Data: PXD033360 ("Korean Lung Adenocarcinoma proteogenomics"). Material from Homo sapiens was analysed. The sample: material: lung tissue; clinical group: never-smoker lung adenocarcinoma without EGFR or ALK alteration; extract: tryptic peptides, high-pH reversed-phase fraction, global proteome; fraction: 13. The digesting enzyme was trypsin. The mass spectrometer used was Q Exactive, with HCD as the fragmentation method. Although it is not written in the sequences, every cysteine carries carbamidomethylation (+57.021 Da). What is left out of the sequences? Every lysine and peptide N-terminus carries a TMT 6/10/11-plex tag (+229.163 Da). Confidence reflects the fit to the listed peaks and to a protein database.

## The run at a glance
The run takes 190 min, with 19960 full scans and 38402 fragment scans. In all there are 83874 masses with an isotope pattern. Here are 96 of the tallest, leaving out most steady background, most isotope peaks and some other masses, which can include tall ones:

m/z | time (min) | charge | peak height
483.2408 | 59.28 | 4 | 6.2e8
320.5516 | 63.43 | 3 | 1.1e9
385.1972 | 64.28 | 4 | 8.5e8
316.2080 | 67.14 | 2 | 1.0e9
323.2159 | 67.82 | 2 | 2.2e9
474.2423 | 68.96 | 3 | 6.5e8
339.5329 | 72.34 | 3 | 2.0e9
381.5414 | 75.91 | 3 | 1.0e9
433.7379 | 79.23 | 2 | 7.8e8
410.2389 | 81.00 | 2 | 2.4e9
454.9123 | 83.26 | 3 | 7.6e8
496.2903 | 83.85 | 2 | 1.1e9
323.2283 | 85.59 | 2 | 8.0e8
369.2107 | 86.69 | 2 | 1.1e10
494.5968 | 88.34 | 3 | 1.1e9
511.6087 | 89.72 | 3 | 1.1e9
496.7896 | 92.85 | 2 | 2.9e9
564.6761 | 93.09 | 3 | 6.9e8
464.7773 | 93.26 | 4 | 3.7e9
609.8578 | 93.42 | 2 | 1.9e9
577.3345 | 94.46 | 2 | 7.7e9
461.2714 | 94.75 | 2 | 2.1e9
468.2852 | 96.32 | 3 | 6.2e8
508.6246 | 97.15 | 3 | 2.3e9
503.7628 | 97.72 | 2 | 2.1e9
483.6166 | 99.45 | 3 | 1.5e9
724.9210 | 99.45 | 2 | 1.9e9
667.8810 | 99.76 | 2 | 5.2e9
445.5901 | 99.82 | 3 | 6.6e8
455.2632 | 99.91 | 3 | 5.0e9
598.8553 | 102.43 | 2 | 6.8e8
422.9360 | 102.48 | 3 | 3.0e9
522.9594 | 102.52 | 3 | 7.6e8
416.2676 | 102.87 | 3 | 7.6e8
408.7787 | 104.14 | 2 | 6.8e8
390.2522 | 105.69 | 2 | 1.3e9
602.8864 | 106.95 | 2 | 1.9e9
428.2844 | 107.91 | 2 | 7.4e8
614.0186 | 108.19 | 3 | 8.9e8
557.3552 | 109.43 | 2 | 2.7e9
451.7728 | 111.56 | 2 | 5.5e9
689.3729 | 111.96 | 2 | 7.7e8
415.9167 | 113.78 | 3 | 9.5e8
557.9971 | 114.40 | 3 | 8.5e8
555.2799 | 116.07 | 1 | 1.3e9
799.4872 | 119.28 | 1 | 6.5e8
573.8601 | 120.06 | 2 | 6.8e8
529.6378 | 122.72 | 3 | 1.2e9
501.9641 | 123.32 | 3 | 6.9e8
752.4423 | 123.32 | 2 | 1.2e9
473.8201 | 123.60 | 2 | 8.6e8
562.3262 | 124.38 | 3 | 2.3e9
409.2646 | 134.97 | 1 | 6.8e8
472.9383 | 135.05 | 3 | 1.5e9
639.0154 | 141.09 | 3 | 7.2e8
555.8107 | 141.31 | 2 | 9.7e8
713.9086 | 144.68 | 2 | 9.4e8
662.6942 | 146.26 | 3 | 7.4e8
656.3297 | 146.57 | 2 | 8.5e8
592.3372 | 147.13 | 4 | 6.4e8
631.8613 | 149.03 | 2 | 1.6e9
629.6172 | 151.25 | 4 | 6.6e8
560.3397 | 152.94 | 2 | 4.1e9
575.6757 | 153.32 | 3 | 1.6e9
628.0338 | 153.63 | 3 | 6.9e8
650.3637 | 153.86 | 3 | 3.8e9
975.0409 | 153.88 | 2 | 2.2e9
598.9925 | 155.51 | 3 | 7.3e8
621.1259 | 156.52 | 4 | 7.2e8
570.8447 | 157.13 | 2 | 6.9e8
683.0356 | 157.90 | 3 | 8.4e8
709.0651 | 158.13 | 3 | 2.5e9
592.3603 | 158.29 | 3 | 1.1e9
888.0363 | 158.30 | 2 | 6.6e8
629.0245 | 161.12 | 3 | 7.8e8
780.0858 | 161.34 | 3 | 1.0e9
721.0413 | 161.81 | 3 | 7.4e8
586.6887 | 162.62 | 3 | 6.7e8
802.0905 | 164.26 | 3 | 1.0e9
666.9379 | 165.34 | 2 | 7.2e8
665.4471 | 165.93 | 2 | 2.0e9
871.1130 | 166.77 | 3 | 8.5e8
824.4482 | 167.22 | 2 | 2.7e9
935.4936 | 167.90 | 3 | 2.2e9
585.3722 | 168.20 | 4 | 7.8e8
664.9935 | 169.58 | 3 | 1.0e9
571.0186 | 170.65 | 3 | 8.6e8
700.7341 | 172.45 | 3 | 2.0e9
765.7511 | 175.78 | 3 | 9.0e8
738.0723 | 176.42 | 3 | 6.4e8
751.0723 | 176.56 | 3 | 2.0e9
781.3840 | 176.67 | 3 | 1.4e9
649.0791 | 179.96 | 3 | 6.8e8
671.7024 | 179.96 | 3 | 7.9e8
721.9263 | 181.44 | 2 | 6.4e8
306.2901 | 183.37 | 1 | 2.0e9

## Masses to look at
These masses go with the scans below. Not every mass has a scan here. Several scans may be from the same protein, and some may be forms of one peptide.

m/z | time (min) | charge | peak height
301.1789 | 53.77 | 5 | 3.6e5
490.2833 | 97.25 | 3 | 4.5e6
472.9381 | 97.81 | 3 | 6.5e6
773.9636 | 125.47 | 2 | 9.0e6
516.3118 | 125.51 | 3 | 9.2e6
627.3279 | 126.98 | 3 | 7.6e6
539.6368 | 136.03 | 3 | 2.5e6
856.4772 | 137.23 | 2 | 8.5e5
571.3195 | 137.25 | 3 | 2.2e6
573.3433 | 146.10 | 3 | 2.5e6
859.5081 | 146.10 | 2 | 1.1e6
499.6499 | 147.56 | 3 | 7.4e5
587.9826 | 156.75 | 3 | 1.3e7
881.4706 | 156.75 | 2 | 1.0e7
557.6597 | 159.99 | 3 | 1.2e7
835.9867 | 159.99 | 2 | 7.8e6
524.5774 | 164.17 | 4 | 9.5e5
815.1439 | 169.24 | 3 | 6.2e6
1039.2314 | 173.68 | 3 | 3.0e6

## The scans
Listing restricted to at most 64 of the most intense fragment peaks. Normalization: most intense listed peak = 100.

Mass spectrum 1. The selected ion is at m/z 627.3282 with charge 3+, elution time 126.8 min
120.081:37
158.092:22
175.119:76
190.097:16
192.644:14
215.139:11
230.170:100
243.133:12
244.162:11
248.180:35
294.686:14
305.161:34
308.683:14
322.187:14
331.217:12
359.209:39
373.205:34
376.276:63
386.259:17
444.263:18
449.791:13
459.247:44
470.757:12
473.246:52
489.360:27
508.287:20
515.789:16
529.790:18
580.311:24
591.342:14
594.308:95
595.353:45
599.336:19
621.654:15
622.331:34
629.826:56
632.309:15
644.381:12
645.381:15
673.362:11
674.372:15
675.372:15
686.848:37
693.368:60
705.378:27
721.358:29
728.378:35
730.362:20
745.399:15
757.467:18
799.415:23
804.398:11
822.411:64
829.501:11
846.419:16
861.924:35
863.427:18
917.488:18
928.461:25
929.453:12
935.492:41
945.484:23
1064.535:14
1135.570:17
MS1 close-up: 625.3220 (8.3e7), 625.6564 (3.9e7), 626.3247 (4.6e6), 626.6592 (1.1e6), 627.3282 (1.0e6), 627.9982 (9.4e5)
Call: TREEAELEANSVFR (prob. 99%)
Annotation: 175.119: y1; 322.187: y2; 508.287: y4; 622.331: y5; 693.368: y6; 822.411: y7; 935.492: y8; 1064.535: y9; 1135.570: y10; 331.217: b1; 244.162: b2(2+); 308.683: b3(2+); 745.399: b4; 373.205: b4(2+); 945.484: b6; 473.246: b6(2+); 529.790: b7(2+); 594.308: b8(2+); 629.826: b9(2+); 686.848: b10(2+); 730.362: b11(2+); 158.092: y1-NH3; 305.161: y2-NH3; 804.398: y7-H2O; 917.488: y8-H2O; 459.247: y8-H2O(2+); 599.336: b3-NH3; 728.378: b4-NH3; 799.415: b5-NH3; 928.461: b6-NH3; 721.358: b11-H2O(2+); 621.654: prec-NH3(3+); 215.139: internal EL-CO; 243.133: internal EL; 120.081: immonium F; 230.170: intact tag

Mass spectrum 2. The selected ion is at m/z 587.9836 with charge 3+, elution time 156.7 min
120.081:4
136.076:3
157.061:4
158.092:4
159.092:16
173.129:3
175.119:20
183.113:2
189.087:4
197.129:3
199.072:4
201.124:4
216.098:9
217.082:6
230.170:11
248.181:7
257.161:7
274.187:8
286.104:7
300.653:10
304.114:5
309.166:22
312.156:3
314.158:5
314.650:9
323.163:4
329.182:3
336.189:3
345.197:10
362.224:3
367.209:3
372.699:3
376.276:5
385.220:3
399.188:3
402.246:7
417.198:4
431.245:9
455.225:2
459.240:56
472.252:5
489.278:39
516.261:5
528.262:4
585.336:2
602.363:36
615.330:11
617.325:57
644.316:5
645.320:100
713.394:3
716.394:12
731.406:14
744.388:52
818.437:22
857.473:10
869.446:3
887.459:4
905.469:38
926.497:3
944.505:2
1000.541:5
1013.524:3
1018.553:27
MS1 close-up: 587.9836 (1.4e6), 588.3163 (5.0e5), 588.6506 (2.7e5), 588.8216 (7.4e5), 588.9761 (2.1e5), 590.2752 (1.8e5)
Call: DNWVLSSEISQVR (prob. 99%)
Annotation: 175.119: y1; 274.187: y2; 402.246: y3; 489.278: y4; 602.363: y5; 731.406: y6; 818.437: y7; 905.469: y8; 1018.553: y9; 345.197: b1; 459.240: b2; 645.320: b3; 744.388: b4; 857.473: b5; 944.505: b6; 158.092: y1-NH3; 257.161: y2-NH3; 385.220: y3-NH3; 472.252: y4-NH3; 585.336: y5-NH3; 713.394: y6-H2O; 887.459: y8-H2O; 1000.541: y9-H2O; 926.497: b6-H2O; 1013.524: b7-H2O; 431.245: a2; 617.325: a3; 716.394: a4; 173.129: internal LS-CO; 183.113: internal LS-H2O; 189.087: internal SE-CO; 199.072: internal SE-H2O; 201.124: internal LS; 216.098: internal SQ; 217.082: internal SE; 286.104: internal SSE-H2O; 304.114: internal SSE; 329.182: internal ISQ; 417.198: internal LSSE; 159.092: immonium W; 230.170: intact tag

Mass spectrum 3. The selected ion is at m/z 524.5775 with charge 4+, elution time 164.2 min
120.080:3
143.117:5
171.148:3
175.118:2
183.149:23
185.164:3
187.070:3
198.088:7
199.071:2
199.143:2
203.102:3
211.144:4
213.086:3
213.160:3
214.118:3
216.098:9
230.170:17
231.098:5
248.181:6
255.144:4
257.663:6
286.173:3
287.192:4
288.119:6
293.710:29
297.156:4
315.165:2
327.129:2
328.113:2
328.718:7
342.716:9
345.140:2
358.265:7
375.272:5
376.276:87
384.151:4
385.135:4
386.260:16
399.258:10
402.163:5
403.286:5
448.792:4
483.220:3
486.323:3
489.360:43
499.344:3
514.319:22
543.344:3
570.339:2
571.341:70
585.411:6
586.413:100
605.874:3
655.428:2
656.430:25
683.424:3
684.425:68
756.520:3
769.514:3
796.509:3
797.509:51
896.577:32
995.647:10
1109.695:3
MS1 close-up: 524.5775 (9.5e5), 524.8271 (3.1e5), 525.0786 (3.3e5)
Call: GVQGIIVVNTEGIPIK (prob. 99%)
Annotation: 376.276: y1; 489.360: y2; 586.413: y3; 293.710: y3(2+); 756.520: y5; 287.192: b1; 386.260: b2; 514.319: b3; 571.341: b4; 684.425: b5; 797.509: b6; 896.577: b7; 995.647: b8; 1109.695: b9; 358.265: a2; 486.323: a3; 543.344: a4; 656.430: a5; 769.514: a6; 171.148: internal VV-CO; 183.149: internal IP-CO; 185.164: internal IV-CO; 187.070: internal EG; 198.088: internal NT-H2O; 199.143: internal VV; 203.102: internal TE-CO; 211.144: internal IP; 213.086: internal TE-H2O; 213.160: internal IV; 214.118: internal VN; 216.098: internal NT; 231.098: internal TE; 288.119: internal TEG; 297.156: internal VNT-H2O; 315.165: internal VNT; 327.129: internal NTE-H2O; 345.140: internal NTE; 402.163: internal NTEG; 230.170: intact tag

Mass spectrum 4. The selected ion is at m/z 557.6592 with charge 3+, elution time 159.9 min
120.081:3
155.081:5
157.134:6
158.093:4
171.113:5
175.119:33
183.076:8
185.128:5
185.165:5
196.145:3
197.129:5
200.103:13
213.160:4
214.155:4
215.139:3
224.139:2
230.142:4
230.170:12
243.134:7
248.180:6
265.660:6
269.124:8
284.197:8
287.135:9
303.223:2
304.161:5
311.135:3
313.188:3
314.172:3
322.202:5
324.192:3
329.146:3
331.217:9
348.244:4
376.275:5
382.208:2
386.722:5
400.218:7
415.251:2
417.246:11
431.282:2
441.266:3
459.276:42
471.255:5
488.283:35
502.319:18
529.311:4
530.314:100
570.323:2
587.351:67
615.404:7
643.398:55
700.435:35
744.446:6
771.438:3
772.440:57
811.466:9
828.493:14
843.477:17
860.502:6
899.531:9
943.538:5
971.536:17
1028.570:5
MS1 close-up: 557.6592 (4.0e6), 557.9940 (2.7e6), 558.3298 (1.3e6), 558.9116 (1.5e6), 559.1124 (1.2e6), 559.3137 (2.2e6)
Call: TQALEAQIVALER (prob. 99%)
Annotation: 175.119: y1; 304.161: y2; 417.246: y3; 488.283: y4; 587.351: y5; 700.435: y6; 828.493: y7; 899.531: y8; 1028.570: y9; 331.217: b1; 459.276: b2; 530.314: b3; 643.398: b4; 772.440: b5; 843.477: b6; 971.536: b7; 158.093: y1-NH3; 287.135: y2-NH3; 400.218: y3-NH3; 471.255: y4-NH3; 570.323: y5-NH3; 811.466: y7-NH3; 441.266: b2-H2O; 303.223: a1; 431.282: a2; 502.319: a3; 615.404: a4; 744.446: a5; 943.538: a7; 157.134: internal AL-CO; 171.113: internal VA; 185.128: internal AL; 185.165: internal IV-CO; 200.103: internal QA; 213.160: internal IV; 215.139: internal LE-CO; 243.134: internal LE; 284.197: internal IVA; 311.135: internal EAQ-H2O; 313.188: internal QAL; 314.172: internal ALE; 329.146: internal EAQ; 230.170: intact tag

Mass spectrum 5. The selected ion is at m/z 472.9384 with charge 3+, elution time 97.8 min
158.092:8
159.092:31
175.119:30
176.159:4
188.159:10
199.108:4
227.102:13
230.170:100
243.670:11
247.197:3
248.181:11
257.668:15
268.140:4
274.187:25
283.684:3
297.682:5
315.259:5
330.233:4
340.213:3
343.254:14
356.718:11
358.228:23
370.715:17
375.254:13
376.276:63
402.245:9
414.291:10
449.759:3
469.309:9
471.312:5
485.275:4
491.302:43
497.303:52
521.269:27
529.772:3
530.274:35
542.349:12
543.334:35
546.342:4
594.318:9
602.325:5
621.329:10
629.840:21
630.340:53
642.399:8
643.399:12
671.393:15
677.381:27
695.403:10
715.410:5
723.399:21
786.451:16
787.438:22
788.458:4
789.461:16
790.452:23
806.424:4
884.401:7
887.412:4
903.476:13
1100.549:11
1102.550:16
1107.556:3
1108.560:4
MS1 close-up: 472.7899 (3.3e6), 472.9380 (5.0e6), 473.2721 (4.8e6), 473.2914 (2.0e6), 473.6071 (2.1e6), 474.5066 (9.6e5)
Call: QRPEWDK (prob. 99%)
Annotation: 376.276: y1; 491.302: y2; 677.381: y3; 806.424: y4; 903.476: y5; 358.228: b1; 257.668: b2(2+); 370.715: b4(2+); 521.269: b6(2+); 497.303: b2-NH3; 297.682: b3-NH3(2+); 723.399: b4-NH3; 330.233: a1; 159.092: immonium W; 230.170: intact tag

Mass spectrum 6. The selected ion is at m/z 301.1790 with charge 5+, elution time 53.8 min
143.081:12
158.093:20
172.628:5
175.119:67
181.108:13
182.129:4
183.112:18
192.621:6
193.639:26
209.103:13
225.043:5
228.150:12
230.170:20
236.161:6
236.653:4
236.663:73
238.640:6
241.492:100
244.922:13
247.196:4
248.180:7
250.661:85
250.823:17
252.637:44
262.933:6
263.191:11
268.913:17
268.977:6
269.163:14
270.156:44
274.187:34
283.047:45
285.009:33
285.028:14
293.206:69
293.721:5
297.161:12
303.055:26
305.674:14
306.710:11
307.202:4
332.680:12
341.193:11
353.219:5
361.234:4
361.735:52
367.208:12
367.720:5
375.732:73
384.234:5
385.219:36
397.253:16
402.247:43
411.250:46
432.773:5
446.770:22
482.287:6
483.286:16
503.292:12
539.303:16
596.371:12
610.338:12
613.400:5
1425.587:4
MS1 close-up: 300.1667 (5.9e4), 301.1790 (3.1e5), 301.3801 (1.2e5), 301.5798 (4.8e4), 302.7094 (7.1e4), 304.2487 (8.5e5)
Call: RNIHAAAHQVR (prob. 99%)
Annotation: 175.119: y1; 274.187: y2; 402.247: y3; 539.303: y4; 270.156: y4(2+); 610.338: y5; 305.674: y5(2+); 341.193: y6(2+); 297.161: y8(3+); 193.639: b1(2+); 250.661: b2(2+); 613.400: b3; 307.202: b3(2+); 375.732: b4(2+); 250.823: b4(3+); 411.250: b5(2+); 446.770: b6(2+); 482.287: b7(2+); 158.093: y1-NH3; 384.234: y3-H2O; 385.219: y3-NH3; 332.680: y6-NH3(2+); 483.286: b2-NH3; 596.371: b3-NH3; 143.081: internal AA; 181.108: internal HA-CO; 209.103: internal HA; 230.170: intact tag

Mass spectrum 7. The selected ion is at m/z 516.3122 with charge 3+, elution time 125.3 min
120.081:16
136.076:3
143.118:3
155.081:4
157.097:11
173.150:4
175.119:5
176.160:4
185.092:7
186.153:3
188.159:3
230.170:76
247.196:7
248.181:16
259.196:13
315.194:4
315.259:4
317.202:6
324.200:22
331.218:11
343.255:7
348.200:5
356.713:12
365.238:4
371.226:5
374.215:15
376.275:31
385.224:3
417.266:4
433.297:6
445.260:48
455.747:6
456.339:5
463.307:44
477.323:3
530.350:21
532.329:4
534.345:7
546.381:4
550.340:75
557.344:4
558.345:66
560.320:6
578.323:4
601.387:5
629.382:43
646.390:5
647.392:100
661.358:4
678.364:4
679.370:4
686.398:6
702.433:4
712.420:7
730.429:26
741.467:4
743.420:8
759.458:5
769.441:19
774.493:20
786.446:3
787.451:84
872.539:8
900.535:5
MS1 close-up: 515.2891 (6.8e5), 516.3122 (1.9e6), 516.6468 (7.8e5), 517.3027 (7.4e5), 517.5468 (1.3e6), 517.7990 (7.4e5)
Call: TNLATGIPSSK (prob. 99%)
Annotation: 376.275: y1; 463.307: y2; 550.340: y3; 647.392: y4; 324.200: y4(2+); 331.218: b1; 445.260: b2; 558.345: b3; 629.382: b4; 730.429: b5; 787.451: b6; 900.535: b7; 532.329: y3-H2O; 315.194: y4-H2O(2+); 712.420: b5-H2O; 769.441: b6-H2O; 417.266: a2; 530.350: a3; 601.387: a4; 702.433: a5; 759.458: a6; 872.539: a7; 157.097: internal PS-CO; 185.092: internal PS; 230.170: intact tag

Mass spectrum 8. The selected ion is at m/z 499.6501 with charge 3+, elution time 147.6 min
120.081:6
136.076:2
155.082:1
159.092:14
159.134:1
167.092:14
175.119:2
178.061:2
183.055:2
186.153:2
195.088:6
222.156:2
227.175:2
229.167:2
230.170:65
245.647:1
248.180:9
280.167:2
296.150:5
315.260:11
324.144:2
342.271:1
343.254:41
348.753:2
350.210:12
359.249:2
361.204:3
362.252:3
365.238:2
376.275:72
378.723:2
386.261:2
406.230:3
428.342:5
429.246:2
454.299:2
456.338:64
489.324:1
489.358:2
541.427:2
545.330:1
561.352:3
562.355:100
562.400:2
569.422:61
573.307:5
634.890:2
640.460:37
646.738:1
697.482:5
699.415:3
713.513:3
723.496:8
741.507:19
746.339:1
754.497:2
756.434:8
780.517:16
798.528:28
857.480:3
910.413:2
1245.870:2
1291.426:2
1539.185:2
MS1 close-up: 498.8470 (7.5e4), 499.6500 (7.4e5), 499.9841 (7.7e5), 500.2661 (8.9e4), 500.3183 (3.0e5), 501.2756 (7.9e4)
Call: LLLATGHWK (prob. 99%)
Annotation: 376.275: y1; 562.355: y2; 699.415: y3; 350.210: y3(2+); 756.434: y4; 378.723: y4(2+); 857.480: y5; 429.246: y5(2+); 343.254: b1; 456.338: b2; 569.422: b3; 640.460: b4; 741.507: b5; 798.528: b6; 359.249: y1-NH3; 545.330: y2-NH3; 723.496: b5-H2O; 780.517: b6-H2O; 315.260: a1; 428.342: a2; 541.427: a3; 713.513: a5; 167.092: internal GH-CO; 195.088: internal GH; 227.175: internal LL; 296.150: internal HW-CO; 324.144: internal HW; 159.092: immonium W; 230.170: intact tag

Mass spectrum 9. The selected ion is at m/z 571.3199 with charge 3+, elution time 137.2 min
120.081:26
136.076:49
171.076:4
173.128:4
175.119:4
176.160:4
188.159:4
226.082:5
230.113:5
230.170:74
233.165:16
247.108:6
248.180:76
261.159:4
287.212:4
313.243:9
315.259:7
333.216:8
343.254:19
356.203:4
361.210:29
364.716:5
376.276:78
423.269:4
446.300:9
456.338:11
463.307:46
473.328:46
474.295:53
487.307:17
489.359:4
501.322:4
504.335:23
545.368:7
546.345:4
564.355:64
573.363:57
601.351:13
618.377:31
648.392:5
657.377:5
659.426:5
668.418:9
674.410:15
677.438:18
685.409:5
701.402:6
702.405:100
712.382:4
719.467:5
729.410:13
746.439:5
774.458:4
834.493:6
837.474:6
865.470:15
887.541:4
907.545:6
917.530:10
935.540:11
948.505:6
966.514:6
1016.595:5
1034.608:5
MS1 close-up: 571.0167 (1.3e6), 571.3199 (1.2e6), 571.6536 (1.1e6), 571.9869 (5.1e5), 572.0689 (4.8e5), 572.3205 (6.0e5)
Call: MLVEYTQNQK (prob. 99%)
Annotation: 376.276: y1; 504.335: y2; 618.377: y3; 746.439: y4; 361.210: b1; 474.295: b2; 573.363: b3; 702.405: b4; 865.470: b5; 966.514: b6; 487.307: y2-NH3; 601.351: y3-NH3; 729.410: y4-NH3; 948.505: b6-H2O; 333.216: a1; 446.300: a2; 545.368: a3; 674.410: a4; 837.474: a5; 230.113: internal TQ; 136.076: immonium Y; 230.170: intact tag
Probable co-eluting peptide: FLASVSTVLTSK, 3+, precursor 571.02. Ions: 463.307: y2; 564.355: y3; 648.392: b4; 677.438: y4; 834.493: b6; 935.540: b7; 1034.608: b8

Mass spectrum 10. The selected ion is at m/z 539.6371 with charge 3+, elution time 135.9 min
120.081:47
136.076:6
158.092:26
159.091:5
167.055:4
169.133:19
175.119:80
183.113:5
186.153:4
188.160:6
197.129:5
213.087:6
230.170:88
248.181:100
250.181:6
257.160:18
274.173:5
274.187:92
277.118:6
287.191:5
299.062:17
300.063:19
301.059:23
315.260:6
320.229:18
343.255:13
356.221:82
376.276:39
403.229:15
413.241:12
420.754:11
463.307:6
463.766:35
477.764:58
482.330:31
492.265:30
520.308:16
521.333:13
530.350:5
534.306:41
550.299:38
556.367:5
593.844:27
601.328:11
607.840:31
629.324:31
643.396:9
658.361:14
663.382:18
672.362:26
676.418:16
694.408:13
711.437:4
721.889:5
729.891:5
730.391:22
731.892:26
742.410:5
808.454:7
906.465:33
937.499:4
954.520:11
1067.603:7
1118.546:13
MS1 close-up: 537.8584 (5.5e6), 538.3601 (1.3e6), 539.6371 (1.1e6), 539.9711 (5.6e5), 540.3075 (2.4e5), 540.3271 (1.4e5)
Call: IRPDNELFEVR (prob. 99%)
Annotation: 175.119: y1; 274.187: y2; 403.229: y3; 550.299: y4; 663.382: y5; 906.465: y7; 1118.546: y9; 343.255: b1; 250.181: b2(2+); 711.437: b4; 356.221: b4(2+); 413.241: b5(2+); 954.520: b6; 477.764: b6(2+); 1067.603: b7; 534.306: b7(2+); 607.840: b8(2+); 672.362: b9(2+); 721.889: b10(2+); 158.092: y1-NH3; 257.160: y2-NH3; 482.330: b2-NH3; 694.408: b4-NH3; 808.454: b5-NH3; 937.499: b6-NH3; 315.260: a1; 213.087: internal PD; 277.118: internal FE; 120.081: immonium F; 230.170: intact tag

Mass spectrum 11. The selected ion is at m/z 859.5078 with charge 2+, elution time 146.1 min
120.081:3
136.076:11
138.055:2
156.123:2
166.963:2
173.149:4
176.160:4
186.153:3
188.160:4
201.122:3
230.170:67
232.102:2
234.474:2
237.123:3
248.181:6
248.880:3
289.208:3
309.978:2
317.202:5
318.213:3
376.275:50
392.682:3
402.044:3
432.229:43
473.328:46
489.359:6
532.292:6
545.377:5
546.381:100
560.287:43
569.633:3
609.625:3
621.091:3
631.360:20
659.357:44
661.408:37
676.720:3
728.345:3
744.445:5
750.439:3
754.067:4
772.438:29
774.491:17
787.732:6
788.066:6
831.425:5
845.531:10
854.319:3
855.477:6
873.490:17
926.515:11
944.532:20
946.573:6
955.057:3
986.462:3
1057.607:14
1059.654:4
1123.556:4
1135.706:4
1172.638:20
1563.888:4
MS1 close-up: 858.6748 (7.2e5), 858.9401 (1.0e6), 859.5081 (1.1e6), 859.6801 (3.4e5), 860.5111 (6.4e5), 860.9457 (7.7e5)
Call: SDQVITAIN(+0.98)GIK (prob. 99%)
Annotation: 376.275: y1; 489.359: y2; 546.381: y3; 661.408: y4; 774.491: y5; 845.531: y6; 946.573: y7; 1059.654: y8; 317.202: b1; 432.229: b2; 560.287: b3; 659.357: b4; 772.438: b5; 873.490: b6; 944.532: b7; 1057.607: b8; 1172.638: b9; 855.477: b6-H2O; 926.515: b7-H2O; 289.208: a1; 532.292: a3; 631.360: a4; 744.445: a5; 230.170: intact tag

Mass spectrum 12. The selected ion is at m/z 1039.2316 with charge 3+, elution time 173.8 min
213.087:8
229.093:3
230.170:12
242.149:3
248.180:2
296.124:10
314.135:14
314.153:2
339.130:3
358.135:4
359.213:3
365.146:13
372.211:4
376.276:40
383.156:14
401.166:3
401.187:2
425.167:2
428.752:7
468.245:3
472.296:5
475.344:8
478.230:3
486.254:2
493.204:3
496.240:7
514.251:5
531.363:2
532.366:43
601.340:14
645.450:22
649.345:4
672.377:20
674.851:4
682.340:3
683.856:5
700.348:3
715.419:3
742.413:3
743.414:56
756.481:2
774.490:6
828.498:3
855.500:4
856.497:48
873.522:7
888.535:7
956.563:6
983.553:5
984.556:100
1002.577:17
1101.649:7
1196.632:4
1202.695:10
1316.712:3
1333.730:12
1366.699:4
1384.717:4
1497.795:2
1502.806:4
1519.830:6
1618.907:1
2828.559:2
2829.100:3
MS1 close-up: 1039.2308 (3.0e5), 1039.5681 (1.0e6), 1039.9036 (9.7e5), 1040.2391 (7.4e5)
Call: ELEAAIQPDTSLVSVMTVNNEIGVK (prob. 99%)
Annotation: 376.276: y1; 475.344: y2; 532.366: y3; 645.450: y4; 774.490: y5; 888.535: y6; 1002.577: y7; 1101.649: y8; 1202.695: y9; 1333.730: y10; 1519.830: y12; 1618.907: y13; 359.213: b1; 472.296: b2; 601.340: b3; 672.377: b4; 743.414: b5; 856.497: b6; 984.556: b7; 1196.632: b9; 1384.717: b11; 1497.795: b12; 756.481: y5-H2O; 1316.712: y10-NH3; 1502.806: y12-NH3; 1366.699: b11-H2O; 715.419: a5; 828.498: a6; 956.563: a7; 213.087: internal PD; 229.093: internal NN; 242.149: internal IQ; 296.124: internal PDT-H2O; 314.135: internal PDT; 358.135: internal NNE; 401.166: internal PDTS; 514.251: internal PDTSL; 230.170: intact tag

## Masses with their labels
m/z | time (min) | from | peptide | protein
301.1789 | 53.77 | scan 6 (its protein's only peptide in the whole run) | RNIHAAAHQVR | UTP14A (rests on one peptide)
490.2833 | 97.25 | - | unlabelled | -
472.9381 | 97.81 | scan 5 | QRPEWDK | ACOT11
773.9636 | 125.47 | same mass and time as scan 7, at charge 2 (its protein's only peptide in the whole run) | TNLATGIPSSK | TMEM230 (rests on one peptide)
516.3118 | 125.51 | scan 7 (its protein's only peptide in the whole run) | TNLATGIPSSK | TMEM230 (rests on one peptide)
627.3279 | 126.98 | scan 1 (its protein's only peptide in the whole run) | TREEAELEANSVFR | CMPK2 (rests on one peptide)
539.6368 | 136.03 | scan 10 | IRPDNELFEVR | GOLGA1
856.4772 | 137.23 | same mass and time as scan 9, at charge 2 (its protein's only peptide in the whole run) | MLVEYTQNQK | RPRD1B (rests on one peptide)
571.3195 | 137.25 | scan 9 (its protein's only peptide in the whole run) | MLVEYTQNQK | RPRD1B (rests on one peptide)
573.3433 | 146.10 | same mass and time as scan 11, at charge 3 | SDQVITAIN(+0.98)GIK | PNPT1
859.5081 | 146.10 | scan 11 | SDQVITAIN(+0.98)GIK | PNPT1
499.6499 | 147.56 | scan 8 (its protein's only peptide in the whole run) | LLLATGHWK | TTL (rests on one peptide)
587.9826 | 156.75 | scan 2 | DNWVLSSEISQVR | ACOT11
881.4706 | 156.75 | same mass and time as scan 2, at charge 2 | DNWVLSSEISQVR | ACOT11
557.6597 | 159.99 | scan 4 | TQALEAQIVALER | GOLGA1
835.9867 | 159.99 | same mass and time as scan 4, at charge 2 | TQALEAQIVALER | GOLGA1
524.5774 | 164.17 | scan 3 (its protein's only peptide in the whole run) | GVQGIIVVNTEGIPIK | DYNLRB1 (rests on one peptide)
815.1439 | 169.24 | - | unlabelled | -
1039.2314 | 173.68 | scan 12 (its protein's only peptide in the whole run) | ELEAAIQPDTSLVSVMTVNNEIGVK | NFS1 (rests on one peptide)

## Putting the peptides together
- Scans 2 and 5: 2 peptides of Acyl-coenzyme A thioesterase 11 (ACOT11, Q8WXI4). These scans cover residues 402-414 and 448-454 of its 607 residues.
- Scans 4 and 10: 2 peptides of Golgin subfamily A member 1 (GOLGA1, Q92805). These scans cover residues 412-424 and 657-667 of its 767 residues.